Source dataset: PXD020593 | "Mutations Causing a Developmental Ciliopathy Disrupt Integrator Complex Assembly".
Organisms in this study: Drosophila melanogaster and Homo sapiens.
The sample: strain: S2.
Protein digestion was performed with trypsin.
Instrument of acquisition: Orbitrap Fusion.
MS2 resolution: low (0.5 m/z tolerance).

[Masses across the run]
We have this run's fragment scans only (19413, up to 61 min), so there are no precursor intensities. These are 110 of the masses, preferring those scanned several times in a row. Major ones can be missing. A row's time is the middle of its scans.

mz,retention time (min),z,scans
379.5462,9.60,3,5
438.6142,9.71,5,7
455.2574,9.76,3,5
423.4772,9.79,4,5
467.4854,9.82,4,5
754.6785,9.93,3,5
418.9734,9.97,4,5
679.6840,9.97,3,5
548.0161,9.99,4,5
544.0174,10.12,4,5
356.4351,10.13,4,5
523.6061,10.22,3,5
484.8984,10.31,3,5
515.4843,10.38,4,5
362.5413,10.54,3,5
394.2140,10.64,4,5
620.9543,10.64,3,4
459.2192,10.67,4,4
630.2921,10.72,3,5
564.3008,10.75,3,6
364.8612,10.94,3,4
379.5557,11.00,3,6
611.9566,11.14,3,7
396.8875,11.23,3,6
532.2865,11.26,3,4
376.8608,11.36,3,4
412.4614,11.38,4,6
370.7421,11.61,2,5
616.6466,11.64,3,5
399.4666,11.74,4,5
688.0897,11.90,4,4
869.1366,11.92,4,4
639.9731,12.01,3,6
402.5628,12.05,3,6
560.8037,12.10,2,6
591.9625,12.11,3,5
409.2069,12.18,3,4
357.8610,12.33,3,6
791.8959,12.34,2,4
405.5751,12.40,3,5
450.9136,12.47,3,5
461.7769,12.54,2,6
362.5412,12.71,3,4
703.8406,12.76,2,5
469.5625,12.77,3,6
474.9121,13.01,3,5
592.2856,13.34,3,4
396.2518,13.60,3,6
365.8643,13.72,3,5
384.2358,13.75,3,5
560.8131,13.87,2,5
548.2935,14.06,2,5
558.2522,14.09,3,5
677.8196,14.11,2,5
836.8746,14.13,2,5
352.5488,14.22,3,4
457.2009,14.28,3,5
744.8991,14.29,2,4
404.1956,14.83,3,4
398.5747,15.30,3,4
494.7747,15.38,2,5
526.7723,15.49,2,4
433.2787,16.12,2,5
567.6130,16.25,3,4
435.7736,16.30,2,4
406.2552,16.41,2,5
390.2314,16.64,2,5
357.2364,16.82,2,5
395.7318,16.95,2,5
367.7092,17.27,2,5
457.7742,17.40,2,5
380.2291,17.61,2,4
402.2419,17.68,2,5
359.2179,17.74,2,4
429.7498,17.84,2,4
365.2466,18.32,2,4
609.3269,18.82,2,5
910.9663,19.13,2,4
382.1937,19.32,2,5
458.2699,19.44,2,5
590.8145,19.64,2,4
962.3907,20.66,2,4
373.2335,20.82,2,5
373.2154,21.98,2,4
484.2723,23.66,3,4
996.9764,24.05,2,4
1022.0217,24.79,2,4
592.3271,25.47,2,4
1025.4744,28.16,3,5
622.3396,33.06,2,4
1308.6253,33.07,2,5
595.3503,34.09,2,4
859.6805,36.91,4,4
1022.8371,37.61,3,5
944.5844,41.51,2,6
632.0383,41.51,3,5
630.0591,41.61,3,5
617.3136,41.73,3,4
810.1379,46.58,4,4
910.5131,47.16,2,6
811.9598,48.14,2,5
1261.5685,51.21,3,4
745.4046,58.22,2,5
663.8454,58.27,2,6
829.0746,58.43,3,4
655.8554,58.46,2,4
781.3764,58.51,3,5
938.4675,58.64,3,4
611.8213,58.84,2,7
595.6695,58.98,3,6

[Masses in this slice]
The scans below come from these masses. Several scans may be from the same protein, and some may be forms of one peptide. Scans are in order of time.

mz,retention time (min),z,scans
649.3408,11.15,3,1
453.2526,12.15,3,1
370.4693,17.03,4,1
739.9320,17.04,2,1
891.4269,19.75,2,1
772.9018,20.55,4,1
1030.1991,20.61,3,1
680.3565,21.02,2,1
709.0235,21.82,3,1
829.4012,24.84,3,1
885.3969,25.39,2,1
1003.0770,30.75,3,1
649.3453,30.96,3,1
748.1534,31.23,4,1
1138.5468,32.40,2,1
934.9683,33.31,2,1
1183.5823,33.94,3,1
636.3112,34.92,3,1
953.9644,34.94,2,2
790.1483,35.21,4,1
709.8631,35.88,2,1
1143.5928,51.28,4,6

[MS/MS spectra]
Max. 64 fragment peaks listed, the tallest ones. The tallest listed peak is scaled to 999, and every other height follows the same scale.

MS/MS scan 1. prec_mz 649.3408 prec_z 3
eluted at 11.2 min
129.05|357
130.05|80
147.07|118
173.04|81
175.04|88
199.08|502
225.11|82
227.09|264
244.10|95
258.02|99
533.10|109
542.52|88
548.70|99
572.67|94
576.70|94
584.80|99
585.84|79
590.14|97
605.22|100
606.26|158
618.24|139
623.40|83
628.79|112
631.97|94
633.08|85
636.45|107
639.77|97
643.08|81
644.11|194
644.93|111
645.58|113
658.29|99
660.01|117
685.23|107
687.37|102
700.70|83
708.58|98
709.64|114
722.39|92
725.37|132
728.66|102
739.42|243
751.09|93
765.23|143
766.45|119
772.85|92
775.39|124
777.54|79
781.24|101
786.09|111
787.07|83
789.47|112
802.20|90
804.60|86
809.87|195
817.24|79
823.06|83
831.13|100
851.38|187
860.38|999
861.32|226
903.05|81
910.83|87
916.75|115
Top hit: IITSIEQKEENKGAEEK
Estimated confidence: 0.99
Not ruled out: none in contention
Fragment assignments: 147.07 y1, 533.10 y5, 775.39 y7, 645.58 y11(2+), 809.87 y14(2+), 860.38 y15(2+), 227.09 b2, 129.05 y1-H2O, 199.08 a2

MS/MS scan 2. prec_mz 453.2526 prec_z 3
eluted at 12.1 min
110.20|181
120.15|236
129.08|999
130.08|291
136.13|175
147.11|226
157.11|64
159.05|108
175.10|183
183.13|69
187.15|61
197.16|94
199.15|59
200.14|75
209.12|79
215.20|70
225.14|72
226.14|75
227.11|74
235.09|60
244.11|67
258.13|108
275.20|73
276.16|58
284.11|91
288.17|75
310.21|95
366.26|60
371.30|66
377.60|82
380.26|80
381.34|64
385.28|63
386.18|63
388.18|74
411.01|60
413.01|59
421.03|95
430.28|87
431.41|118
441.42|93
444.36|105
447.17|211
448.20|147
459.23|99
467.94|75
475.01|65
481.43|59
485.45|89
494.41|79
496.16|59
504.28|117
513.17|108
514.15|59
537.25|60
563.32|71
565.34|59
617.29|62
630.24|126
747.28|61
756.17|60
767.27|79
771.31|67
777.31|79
Top hit: SGPGSQLNTKLQK
Estimated confidence: 0.90
Not ruled out: none in contention
Fragment assignments: 147.11 y1, 275.20 y2, 388.18 y3, 617.29 y5, 366.26 y6(2+), 386.18 b5, 129.08 y1-H2O

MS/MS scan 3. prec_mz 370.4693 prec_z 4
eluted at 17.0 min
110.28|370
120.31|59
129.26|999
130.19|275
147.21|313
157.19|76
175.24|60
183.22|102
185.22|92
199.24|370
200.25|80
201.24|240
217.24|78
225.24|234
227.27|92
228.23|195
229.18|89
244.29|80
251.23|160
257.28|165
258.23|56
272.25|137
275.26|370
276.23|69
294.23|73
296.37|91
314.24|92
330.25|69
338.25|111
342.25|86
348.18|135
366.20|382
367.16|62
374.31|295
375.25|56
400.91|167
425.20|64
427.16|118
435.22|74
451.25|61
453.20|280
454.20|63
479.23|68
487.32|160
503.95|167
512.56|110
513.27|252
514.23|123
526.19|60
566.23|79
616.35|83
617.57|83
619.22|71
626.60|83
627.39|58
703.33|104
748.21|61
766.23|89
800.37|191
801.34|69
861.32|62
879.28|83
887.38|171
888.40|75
Top hit: IIDLHSPSEIVKK
Estimated confidence: 0.99
Not ruled out: none in contention
Fragment assignments: 147.21 y1, 275.26 y2, 374.31 y3, 487.32 y4, 244.29 y4(2+), 616.35 y5, 703.33 y6, 800.37 y7, 400.91 y7(2+), 887.38 y8, 513.27 y9(2+), 227.27 b2, 342.25 b3, 257.28 y2-H2O, 435.22 y8-H2O(2+), 503.95 y9-H2O(2+), 199.24 a2, 314.24 a3, 366.20 precursor-H2O(4+), 110.28 imm(H), 375.25 y3 isotope, 801.34 y7 isotope, 888.40 y8 isotope

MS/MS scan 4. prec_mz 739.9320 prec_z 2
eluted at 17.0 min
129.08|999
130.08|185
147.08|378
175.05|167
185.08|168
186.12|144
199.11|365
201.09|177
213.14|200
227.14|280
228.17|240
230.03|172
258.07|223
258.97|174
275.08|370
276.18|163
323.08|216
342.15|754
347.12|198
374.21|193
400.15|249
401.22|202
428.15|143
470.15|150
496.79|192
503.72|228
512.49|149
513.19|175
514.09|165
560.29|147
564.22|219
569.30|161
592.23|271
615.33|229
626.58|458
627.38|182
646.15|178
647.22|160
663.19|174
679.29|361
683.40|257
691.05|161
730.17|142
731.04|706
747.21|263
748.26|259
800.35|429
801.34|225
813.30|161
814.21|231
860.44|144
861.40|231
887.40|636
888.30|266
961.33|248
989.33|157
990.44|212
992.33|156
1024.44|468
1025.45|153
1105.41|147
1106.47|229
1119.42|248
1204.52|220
Same neutral mass as scan 3, in a different charge state and at about the same time. The peaks in common include scan 3's b2, b3, y1, y2, y3, y7 and y8.
Top hit: IIDLHSPSEIVKK
Estimated confidence: 0.99
Not ruled out: none in contention
Fragment assignments: 147.08 y1, 275.08 y2, 374.21 y3, 800.35 y7, 887.40 y8, 1024.44 y9, 569.30 y10(2+), 626.58 y11(2+), 683.40 y12(2+), 227.14 b2, 342.15 b3, 592.23 b5, 679.29 b6, 992.33 b9, 496.79 b9(2+), 1105.41 b10, 1204.52 b11, 129.08 y1-H2O, 258.07 y2-NH3, 199.11 a2, 564.22 a5, 731.04 precursor-H2O(2+), 801.34 y7 isotope, 888.30 y8 isotope, 1025.45 y9 isotope

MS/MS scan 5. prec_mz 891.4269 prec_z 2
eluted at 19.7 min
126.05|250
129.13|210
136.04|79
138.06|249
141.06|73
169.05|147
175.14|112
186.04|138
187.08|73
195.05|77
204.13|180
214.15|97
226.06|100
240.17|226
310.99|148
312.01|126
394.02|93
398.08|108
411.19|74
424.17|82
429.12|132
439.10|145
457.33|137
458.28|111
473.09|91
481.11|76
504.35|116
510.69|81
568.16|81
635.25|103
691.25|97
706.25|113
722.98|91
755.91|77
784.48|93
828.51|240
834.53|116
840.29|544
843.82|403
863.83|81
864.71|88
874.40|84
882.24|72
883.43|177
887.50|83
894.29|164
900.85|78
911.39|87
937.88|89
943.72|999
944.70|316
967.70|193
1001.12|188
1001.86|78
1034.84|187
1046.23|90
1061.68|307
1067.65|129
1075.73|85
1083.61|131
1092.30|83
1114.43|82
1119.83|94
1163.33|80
Top hit: KMNVSNDVNFEELSR
Estimated confidence: 0.45
Not ruled out: none in contention
Fragment assignments: 175.14 y1, 504.35 y4, 894.29 y7, 473.09 b4, 882.24 precursor-H2O(2+)

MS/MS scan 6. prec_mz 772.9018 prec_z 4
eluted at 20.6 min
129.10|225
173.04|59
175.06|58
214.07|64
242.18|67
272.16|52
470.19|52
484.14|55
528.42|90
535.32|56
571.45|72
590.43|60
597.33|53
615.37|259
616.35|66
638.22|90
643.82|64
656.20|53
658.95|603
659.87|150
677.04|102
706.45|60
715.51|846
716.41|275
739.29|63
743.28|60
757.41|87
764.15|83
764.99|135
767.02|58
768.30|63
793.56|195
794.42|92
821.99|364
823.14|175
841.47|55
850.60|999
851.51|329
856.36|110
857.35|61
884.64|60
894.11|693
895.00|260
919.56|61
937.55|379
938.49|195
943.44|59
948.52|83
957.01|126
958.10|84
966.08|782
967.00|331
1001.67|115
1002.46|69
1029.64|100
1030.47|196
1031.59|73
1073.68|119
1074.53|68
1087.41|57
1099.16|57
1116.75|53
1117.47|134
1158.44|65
Top hit: LKLDGETVSSGAGSSGGGVLSSSGSAPTTLRPR
Estimated confidence: 0.98
Not ruled out: none in contention
Fragment assignments: 175.06 y1, 272.16 y2, 528.42 y10(2+), 615.37 y12(2+), 658.95 y13(2+), 764.99 y15(2+), 793.56 y16(2+), 821.99 y17(2+), 850.60 y18(2+), 894.11 y19(2+), 937.55 y20(2+), 966.08 y21(2+), 1001.67 y22(2+), 1073.68 y24(2+), 1117.47 y25(2+), 242.18 b2, 470.19 b4, 656.20 b6, 757.41 b7, 856.36 b8, 943.44 b9, 1030.47 b10, 1087.41 b11, 841.47 y18-H2O(2+), 957.01 y21-H2O(2+), 638.22 b6-H2O, 715.51 y14(2+) or b16-NH3(2+), 857.35 b8 isotope, 1031.59 b10 isotope

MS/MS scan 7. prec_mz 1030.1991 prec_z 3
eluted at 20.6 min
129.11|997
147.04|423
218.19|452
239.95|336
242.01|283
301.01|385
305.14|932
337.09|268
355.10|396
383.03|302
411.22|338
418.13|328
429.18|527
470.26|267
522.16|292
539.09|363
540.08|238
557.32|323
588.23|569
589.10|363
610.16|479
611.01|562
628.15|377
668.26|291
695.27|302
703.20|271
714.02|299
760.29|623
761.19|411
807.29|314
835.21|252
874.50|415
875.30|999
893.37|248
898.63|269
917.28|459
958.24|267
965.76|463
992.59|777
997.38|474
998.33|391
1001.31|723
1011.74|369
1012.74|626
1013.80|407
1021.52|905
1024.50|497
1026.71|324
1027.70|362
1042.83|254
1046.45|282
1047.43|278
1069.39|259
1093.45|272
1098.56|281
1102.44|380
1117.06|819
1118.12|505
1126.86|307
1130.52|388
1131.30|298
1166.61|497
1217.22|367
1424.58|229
Same neutral mass as scan 6, at another charge and at about the same time. The peaks in common include that scan's b2, b4 and y25(2+).
Top hit: LKLDGETVSSGAGSSGGGVLSSSGSAPTTLRPR
Estimated confidence: 0.90
Not ruled out: none in contention
Fragment assignments: 668.26 y22(3+), 1117.06 y25(2+), 1166.61 y26(2+), 1217.22 y27(2+), 1424.58 y31(2+), 242.01 b2, 355.10 b3, 470.26 b4, 695.27 b15(2+), 1046.45 b24(2+), 337.09 b3-H2O, 1069.39 b11-H2O, 992.59 y32(3+) or y22-H2O(2+), 1024.50 precursor-H2O(3+)

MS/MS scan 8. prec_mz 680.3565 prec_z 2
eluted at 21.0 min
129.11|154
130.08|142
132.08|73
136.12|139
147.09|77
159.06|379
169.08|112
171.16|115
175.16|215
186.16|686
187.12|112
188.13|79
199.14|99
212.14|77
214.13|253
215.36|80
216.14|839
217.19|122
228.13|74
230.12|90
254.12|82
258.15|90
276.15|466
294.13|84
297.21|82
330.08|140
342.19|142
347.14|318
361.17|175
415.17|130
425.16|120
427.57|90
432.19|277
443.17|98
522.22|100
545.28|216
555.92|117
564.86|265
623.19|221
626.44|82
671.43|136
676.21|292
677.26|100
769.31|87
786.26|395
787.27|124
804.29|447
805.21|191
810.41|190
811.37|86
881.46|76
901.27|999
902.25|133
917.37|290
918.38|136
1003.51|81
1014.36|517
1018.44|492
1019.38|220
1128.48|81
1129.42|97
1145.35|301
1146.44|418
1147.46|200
Top hit: NVQTLQMIAGER
Estimated confidence: 0.99
Not ruled out: none in contention
Fragment assignments: 175.16 y1, 361.17 y3, 432.19 y4, 545.28 y5, 676.21 y6, 804.29 y7, 917.37 y8, 1018.44 y9, 1146.44 y10, 623.19 y11(2+), 214.13 b2, 342.19 b3, 443.17 b4, 1128.48 y10-H2O, 1129.42 y10-NH3, 425.16 b4-H2O, 186.16 a2, 415.17 a4 or y4-NH3, 671.43 precursor-H2O(2+), 677.26 y6 isotope, 805.21 y7 isotope, 918.38 y8 isotope, 1019.38 y9 isotope, 1147.46 y10 isotope

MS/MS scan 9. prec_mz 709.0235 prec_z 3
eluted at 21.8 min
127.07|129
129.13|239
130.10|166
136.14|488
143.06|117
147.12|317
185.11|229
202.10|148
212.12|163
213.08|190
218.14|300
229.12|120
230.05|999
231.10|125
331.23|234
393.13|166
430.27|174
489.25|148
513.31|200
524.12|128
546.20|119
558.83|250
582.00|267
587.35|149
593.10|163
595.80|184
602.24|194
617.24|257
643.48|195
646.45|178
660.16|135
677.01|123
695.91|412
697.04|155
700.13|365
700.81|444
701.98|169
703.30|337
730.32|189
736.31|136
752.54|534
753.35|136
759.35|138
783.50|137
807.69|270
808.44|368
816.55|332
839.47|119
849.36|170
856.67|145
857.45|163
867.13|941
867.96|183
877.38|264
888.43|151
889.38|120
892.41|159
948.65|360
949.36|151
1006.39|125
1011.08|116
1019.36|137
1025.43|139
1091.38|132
Top hit: DNYTQLVEHHEESIVLAK
Estimated confidence: 0.99
Not ruled out: none in contention
Fragment assignments: 147.12 y1, 218.14 y2, 331.23 y3, 430.27 y4, 759.35 y7, 888.43 y8, 1025.43 y9, 513.31 y9(2+), 582.00 y10(2+), 646.45 y11(2+), 695.91 y12(2+), 752.54 y13(2+), 816.55 y14(2+), 867.13 y15(2+), 948.65 y16(2+), 230.05 b2, 393.13 b3, 129.13 y1-H2O, 212.12 b2-H2O, 213.08 b2-NH3, 839.47 b14-H2O(2+), 202.10 a2, 703.30 precursor-H2O(3+), 136.14 imm(Y)

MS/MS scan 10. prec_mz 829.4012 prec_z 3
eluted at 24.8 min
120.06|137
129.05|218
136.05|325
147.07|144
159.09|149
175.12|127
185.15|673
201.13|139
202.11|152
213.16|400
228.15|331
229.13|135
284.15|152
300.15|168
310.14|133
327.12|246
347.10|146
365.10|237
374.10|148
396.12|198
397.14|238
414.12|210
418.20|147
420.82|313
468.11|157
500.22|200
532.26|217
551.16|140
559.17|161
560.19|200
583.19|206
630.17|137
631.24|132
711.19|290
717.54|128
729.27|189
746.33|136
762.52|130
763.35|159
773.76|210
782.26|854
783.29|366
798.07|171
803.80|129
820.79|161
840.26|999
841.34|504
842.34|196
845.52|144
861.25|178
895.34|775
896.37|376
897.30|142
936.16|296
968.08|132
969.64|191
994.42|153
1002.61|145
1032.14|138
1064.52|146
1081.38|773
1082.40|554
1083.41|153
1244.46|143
Top hit: INNAC(cam)FEAVVVTNTIPQDGHMR
Estimated confidence: 0.60
Not ruled out: none in contention
Fragment assignments: 175.12 y1, 500.22 y4, 840.26 y7, 420.82 y7(2+), 228.15 b2, 994.42 b18(2+), 396.12 b4-NH3, 120.06 imm(F), 841.34 y7 isotope

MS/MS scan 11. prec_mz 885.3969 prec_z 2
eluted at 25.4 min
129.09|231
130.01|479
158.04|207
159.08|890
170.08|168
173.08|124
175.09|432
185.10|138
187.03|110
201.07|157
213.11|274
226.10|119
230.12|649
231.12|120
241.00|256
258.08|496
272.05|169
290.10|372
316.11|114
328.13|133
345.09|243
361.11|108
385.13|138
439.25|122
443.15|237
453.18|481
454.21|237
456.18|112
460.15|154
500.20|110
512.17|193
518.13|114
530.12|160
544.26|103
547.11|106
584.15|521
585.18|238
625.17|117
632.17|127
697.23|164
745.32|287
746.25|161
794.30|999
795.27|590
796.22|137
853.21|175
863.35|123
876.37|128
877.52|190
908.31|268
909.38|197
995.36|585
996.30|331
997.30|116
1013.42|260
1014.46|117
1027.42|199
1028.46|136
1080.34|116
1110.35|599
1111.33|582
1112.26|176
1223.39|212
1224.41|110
Top hit: WASDSLDSNPIMYDR
Estimated confidence: 0.99
Not ruled out: none in contention
Fragment assignments: 175.09 y1, 290.10 y2, 453.18 y3, 584.15 y4, 697.23 y5, 794.30 y6, 908.31 y7, 995.36 y8, 1110.35 y9, 1223.39 y10, 258.08 b2, 345.09 b3, 460.15 b4, 547.11 b5, 158.04 y1-NH3, 272.05 y2-H2O, 230.12 a2, 632.17 a6, 876.37 precursor-H2O(2+), 585.18 y4 isotope, 795.27 y6 isotope, 909.38 y7 isotope, 996.30 y8 isotope, 1224.41 y10 isotope

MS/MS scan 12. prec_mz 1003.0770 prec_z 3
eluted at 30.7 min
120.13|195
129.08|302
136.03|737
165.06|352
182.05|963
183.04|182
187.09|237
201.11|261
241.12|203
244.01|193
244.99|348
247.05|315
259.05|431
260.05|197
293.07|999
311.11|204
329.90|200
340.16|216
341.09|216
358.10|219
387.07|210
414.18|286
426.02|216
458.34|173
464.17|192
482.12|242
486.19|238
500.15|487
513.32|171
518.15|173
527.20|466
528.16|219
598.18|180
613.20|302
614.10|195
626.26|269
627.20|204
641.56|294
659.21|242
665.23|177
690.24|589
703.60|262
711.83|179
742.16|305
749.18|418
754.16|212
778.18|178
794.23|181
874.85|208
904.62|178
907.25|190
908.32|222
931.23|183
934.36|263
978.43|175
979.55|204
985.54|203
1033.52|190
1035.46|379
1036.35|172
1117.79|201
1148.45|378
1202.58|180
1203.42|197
Top hit: EDLAALEKDYEEVGMDSGDGEGEGAEEY
Estimated confidence: 0.90
Not ruled out: none in contention
Fragment assignments: 182.05 y1, 311.11 y2, 754.16 y7, 244.99 b2, 358.10 b3, 500.15 b5, 613.20 b6, 742.16 b7, 985.54 b9, 1148.45 b10, 293.07 y2-H2O, 482.12 b5-H2O, 136.03 imm(Y)

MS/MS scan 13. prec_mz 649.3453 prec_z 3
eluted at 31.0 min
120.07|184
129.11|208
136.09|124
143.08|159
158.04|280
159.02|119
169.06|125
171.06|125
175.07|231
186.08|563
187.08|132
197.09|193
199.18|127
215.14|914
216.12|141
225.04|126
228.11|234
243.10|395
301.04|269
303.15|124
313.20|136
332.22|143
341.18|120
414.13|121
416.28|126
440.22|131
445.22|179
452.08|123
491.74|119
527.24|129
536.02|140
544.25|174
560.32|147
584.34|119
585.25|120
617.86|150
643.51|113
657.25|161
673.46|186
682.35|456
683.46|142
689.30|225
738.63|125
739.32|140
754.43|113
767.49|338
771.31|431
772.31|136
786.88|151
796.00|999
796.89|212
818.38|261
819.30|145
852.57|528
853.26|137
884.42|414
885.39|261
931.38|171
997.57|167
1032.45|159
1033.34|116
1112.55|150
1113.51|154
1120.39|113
Top hit: ELLGGIEDSTLESWIKR
Estimated confidence: 0.99
Not ruled out: none in contention
Fragment assignments: 175.07 y1, 303.15 y2, 416.28 y3, 689.30 y5, 818.38 y6, 931.38 y7, 1032.45 y8, 560.32 y9(2+), 617.86 y10(2+), 682.35 y11(2+), 739.32 y12(2+), 767.49 y13(2+), 796.00 y14(2+), 852.57 y15(2+), 243.10 b2, 414.13 b8(2+), 158.04 y1-NH3, 584.34 y4-H2O, 585.25 y4-NH3, 225.04 b2-H2O, 215.14 a2, 643.51 precursor-H2O(3+), 159.02 imm(W), 819.30 y6 isotope, 1033.34 y8 isotope

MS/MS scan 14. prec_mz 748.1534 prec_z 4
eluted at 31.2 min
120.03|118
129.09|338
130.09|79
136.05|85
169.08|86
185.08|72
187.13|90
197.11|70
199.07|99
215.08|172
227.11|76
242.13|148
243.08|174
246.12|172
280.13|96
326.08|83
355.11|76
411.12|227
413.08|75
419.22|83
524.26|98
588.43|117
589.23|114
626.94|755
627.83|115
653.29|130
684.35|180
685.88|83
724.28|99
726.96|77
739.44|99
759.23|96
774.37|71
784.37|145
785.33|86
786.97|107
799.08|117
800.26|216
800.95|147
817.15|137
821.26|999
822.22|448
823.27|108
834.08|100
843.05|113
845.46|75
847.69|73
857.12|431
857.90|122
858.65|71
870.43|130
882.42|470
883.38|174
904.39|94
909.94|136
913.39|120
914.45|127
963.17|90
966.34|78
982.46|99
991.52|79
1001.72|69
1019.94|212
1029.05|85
Top hit: LKPGDLVGVNKDSYLILETLPAEYDAR
Estimated confidence: 0.99
Not ruled out: none in contention
Fragment assignments: 246.12 y2, 524.26 y4, 653.29 y5, 724.28 y6, 821.26 y7, 411.12 y7(2+), 834.08 y14(2+), 242.13 b2, 800.26 b15(2+), 857.12 b16(2+), 913.39 b17(2+), 1029.05 b19(2+), 136.05 imm(Y), 822.22 y7 isotope

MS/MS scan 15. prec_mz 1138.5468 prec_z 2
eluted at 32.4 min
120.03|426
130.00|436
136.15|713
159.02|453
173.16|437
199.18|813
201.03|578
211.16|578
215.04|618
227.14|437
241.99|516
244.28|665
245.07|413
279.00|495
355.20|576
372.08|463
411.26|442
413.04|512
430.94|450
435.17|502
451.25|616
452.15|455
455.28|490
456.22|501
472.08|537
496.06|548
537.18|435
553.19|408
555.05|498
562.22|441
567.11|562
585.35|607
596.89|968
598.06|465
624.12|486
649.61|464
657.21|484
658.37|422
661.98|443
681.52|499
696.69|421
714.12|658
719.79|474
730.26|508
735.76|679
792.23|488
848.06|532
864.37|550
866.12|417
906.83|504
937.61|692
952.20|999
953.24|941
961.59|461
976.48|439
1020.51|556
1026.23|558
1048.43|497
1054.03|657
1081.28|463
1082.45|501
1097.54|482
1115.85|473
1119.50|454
Top hit: TLIQELVNANVEPEEFC(cam)DR
Estimated confidence: 0.90
Not ruled out: none in contention
Fragment assignments: 952.20 y7, 1081.28 y8, 215.04 b2, 456.22 b4, 585.35 b5, 120.03 imm(F)

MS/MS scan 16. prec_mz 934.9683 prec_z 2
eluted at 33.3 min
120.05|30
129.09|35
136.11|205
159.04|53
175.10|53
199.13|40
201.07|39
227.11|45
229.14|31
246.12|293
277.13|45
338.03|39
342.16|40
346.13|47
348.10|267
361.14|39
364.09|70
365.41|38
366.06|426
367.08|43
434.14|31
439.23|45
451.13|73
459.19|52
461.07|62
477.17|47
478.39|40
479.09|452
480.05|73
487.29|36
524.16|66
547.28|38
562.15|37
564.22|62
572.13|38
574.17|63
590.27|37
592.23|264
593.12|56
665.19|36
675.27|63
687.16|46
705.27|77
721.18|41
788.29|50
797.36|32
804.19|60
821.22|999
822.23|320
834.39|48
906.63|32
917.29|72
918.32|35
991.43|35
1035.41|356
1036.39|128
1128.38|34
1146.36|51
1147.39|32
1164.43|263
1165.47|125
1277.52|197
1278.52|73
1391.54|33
Relative to scan 14, this peptide measures about 1120.66 Da lighter. Recurring here: scan 14's y2, y4 and y7.
Top hit: DSYLILETLPAEYDAR
Estimated confidence: 0.99
Not ruled out: none in contention
Fragment assignments: 246.12 y2, 361.14 y3, 524.16 y4, 821.22 y7, 1035.41 y9, 1164.43 y10, 1277.52 y11, 366.06 b3, 479.09 b4, 592.23 b5, 705.27 b6, 834.39 b7, 804.19 y7-NH3, 1146.36 y10-H2O, 348.10 b3-H2O, 461.07 b4-H2O, 574.17 b5-H2O, 338.03 a3, 451.13 a4, 564.22 a5, 136.11 imm(Y), 367.08 b3 isotope, 480.05 b4 isotope, 593.12 b5 isotope, 822.23 y7 isotope, 1036.39 y9 isotope, 1165.47 y10 isotope, 1278.52 y11 isotope

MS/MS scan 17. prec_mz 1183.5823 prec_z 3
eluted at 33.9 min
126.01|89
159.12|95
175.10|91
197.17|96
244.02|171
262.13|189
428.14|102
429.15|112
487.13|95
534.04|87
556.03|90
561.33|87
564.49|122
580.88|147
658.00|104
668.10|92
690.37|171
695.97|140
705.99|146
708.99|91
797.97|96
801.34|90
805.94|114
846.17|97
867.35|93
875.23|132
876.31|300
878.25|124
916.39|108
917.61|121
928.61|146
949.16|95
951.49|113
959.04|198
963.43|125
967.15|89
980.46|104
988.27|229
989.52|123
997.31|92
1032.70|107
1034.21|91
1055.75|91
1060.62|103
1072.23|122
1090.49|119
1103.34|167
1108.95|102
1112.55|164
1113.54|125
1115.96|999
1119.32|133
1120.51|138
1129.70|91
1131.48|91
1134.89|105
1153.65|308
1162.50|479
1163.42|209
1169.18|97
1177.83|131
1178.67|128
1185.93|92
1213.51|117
Top hit: KLADQC(cam)TGLQGFLIFHSFGGGTGSGFTSLLM(ox)ER
Estimated confidence: 0.90
Not ruled out: none in contention
Fragment assignments: 175.10 y1, 1213.51 y11, 658.00 y12(2+), 1115.96 y21(2+), 428.14 b4, 959.04 b17(2+), 1032.70 b18(2+), 1177.83 precursor-H2O(3+)

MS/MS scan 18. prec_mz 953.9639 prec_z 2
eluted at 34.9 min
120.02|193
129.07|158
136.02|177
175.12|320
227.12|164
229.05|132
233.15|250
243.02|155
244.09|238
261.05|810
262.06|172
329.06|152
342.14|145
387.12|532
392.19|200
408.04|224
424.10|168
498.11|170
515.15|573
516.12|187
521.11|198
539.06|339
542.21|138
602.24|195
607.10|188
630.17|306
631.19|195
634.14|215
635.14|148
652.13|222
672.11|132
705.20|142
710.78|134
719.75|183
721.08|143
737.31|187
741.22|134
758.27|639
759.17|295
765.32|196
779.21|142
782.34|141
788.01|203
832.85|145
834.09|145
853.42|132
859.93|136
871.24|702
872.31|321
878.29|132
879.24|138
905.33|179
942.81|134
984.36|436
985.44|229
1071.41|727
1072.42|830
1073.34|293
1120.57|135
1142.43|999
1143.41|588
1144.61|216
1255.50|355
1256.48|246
Top hit: MEYDLLASLIQDQPDR
Estimated confidence: 0.99
Not ruled out: none in contention
Fragment assignments: 175.12 y1, 387.12 y3, 515.15 y4, 630.17 y5, 758.27 y6, 871.24 y7, 984.36 y8, 1071.41 y9, 1142.43 y10, 1255.50 y11, 261.05 b2, 424.10 b3, 539.06 b4, 652.13 b5, 765.32 b6, 498.11 y4-NH3, 741.22 y6-NH3, 243.02 b2-H2O, 521.11 b4-H2O, 634.14 b5-H2O, 905.33 b8-H2O, 737.31 a6, 136.02 imm(Y), 516.12 y4 isotope, 759.17 y6 isotope, 872.31 y7 isotope, 985.44 y8 isotope, 1143.41 y10 isotope, 1256.48 y11 isotope

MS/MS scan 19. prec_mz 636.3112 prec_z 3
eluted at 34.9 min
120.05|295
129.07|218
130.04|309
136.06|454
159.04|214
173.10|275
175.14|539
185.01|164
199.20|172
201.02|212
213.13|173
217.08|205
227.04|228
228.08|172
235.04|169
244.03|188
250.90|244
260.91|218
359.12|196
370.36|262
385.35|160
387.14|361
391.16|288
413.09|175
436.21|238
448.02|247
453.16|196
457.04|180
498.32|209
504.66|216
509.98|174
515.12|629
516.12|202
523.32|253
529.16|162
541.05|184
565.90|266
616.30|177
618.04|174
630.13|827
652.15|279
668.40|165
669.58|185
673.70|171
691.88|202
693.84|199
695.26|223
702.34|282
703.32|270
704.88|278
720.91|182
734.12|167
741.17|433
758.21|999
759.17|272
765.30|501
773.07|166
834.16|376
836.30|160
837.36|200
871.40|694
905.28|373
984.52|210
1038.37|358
Same neutral mass as scan 18, in a different charge state and at about the same time. Shared peaks include scan 18's b6, y1, y3, y4, y5, y6, y7 and y8.
Top hit: MEYDLLASLIQDQPDR
Estimated confidence: 0.99
Not ruled out: none in contention
Fragment assignments: 175.14 y1, 387.14 y3, 515.12 y4, 630.13 y5, 758.21 y6, 871.40 y7, 436.21 y7(2+), 984.52 y8, 260.91 b2, 652.15 b5, 765.30 b6, 836.30 b7, 905.28 b8-H2O, 453.16 b8-H2O(2+), 136.06 imm(Y), 516.12 y4 isotope, 759.17 y6 isotope

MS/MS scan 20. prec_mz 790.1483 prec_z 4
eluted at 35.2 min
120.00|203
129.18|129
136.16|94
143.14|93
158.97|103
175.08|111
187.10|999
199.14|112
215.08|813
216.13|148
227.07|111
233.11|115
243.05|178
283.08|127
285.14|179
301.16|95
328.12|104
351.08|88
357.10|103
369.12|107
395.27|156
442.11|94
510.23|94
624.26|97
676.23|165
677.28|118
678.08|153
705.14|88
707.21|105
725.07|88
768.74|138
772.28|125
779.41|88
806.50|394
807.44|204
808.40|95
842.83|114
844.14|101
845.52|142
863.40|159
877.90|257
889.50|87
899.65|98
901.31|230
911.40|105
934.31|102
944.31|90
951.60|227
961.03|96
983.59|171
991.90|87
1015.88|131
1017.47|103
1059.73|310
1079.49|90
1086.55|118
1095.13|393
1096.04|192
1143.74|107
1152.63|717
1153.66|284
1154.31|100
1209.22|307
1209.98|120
Top hit: TLIENGLIDASEFAAHEDVDEVLMEIKR
Estimated confidence: 0.99
Not ruled out: none in contention
Fragment assignments: 175.08 y1, 676.23 y5, 395.27 y6(2+), 1017.47 y8, 842.83 y14(2+), 877.90 y15(2+), 1015.88 y17(2+), 1059.73 y18(2+), 1095.13 y19(2+), 1152.63 y20(2+), 1209.22 y21(2+), 806.50 y21(3+), 863.40 y23(3+), 901.31 y24(3+), 944.31 y25(3+), 215.08 b2, 328.12 b3, 285.14 y2-H2O, 187.10 a2, 951.60 y16(2+) or b9-H2O, 120.00 imm(F)

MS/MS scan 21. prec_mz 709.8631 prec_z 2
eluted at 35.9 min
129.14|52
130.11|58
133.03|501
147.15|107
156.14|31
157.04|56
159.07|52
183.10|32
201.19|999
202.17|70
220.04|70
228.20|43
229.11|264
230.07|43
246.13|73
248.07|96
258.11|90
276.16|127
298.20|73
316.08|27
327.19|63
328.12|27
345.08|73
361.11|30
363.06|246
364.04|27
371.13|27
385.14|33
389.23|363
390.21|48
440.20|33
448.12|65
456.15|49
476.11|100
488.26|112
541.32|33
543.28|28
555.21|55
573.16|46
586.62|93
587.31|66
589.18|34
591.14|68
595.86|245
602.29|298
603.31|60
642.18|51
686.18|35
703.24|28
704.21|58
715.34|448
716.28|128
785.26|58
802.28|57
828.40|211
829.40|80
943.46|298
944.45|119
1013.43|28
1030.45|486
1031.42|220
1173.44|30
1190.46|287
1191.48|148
Top hit: DIC(cam)SDILNVLEK
Estimated confidence: 0.99
Not ruled out: none in contention
Fragment assignments: 147.15 y1, 276.16 y2, 389.23 y3, 488.26 y4, 602.29 y5, 715.34 y6, 828.40 y7, 943.46 y8, 1190.46 y10, 595.86 y10(2+), 229.11 b2, 476.11 b4, 591.14 b5, 704.21 b6, 129.14 y1-H2O, 130.11 y1-NH3, 258.11 y2-H2O, 1173.44 y10-NH3, 573.16 b5-H2O, 686.18 b6-H2O, 201.19 a2, 361.11 a3, 448.12 a4, 1030.45 y9 or b9, 390.21 y3 isotope, 603.31 y5 isotope, 716.28 y6 isotope, 829.40 y7 isotope, 944.45 y8 isotope, 1191.48 y10 isotope

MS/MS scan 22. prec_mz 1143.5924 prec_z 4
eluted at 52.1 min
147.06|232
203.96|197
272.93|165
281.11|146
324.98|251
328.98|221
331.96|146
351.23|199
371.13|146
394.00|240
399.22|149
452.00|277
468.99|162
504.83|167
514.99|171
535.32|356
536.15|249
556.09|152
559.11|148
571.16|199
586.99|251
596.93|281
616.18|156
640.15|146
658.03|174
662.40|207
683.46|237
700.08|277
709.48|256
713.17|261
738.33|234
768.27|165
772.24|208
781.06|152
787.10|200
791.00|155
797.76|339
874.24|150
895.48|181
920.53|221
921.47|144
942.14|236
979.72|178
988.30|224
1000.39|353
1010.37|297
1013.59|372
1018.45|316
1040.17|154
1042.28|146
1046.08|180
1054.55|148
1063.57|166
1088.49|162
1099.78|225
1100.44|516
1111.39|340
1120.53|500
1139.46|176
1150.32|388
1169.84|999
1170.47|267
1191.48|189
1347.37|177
Top hit: no confident match

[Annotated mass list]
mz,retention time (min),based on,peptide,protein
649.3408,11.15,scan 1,IITSIEQKEENKGAEEK,14-3-3epsilon
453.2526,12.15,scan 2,SGPGSQLNTKLQK,-
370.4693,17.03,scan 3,IIDLHSPSEIVKK,RpS20
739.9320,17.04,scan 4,IIDLHSPSEIVKK,RpS20
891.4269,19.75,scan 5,KMNVSNDVNFEELSR (only a guess),"Rpt5, if the peptide is right"
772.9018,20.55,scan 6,LKLDGETVSSGAGSSGGGVLSSSGSAPTTLRPR,Taf4
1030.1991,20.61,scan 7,LKLDGETVSSGAGSSGGGVLSSSGSAPTTLRPR,Taf4
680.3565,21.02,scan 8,NVQTLQMIAGER,thoc7
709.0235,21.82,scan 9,DNYTQLVEHHEESIVLAK,thoc7
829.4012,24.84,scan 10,INNAC(cam)FEAVVVTNTIPQDGHMR (uncertain),"Prps, if the peptide is right"
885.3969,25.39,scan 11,WASDSLDSNPIMYDR,thoc7
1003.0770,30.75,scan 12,EDLAALEKDYEEVGMDSGDGEGEGAEEY,alphaTub84D (or a close relative)
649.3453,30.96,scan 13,ELLGGIEDSTLESWIKR,eIF3k
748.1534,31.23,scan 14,LKPGDLVGVNKDSYLILETLPAEYDAR,Rpt5
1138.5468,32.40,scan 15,TLIQELVNANVEPEEFC(cam)DR,Taf4
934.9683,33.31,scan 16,DSYLILETLPAEYDAR,Rpt5
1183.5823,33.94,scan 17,KLADQC(cam)TGLQGFLIFHSFGGGTGSGFTSLLM(ox)ER,alphaTub84D (or a close relative)
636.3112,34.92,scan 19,MEYDLLASLIQDQPDR,thoc7
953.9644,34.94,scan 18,MEYDLLASLIQDQPDR,thoc7
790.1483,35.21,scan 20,TLIENGLIDASEFAAHEDVDEVLMEIKR,LD25551p (B3DN52)
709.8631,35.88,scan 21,DIC(cam)SDILNVLEK,14-3-3epsilon
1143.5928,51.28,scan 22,unknown,-

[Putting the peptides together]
- Scans 1 and 21: 2 peptides of 14-3-3 protein epsilon (14-3-3epsilon, P92177). These scans cover residues 62-78 and 95-106 of its 262 residues.
- Scans 6, 7 and 15: 2 peptides of Transcription initiation factor TFIID subunit 4 (Taf4, P47825). These scans cover residues 321-339 and 858-890 of its 921 residues.
- Scans 8, 9, 11, 18 and 19: 4 peptides of THO complex protein 7 (thoc7, Q8IRJ8). These scans cover residues 54-68, 83-112 and 133-148 of its 288 residues.
- Scans 12 and 17: 2 peptides of Tubulin alpha-3 chain (alphaTub84D, P06605). These scans cover residues 124-156 and 423-450 of its 450 residues. Each could also come from a close relative.
- Scans 14 and 16: 2 peptides of 26S proteasome regulatory complex subunit p50 (Rpt5, Q9V3V6). These scans cover residues 134-160 of its 428 residues. Scan 5 may belong here too.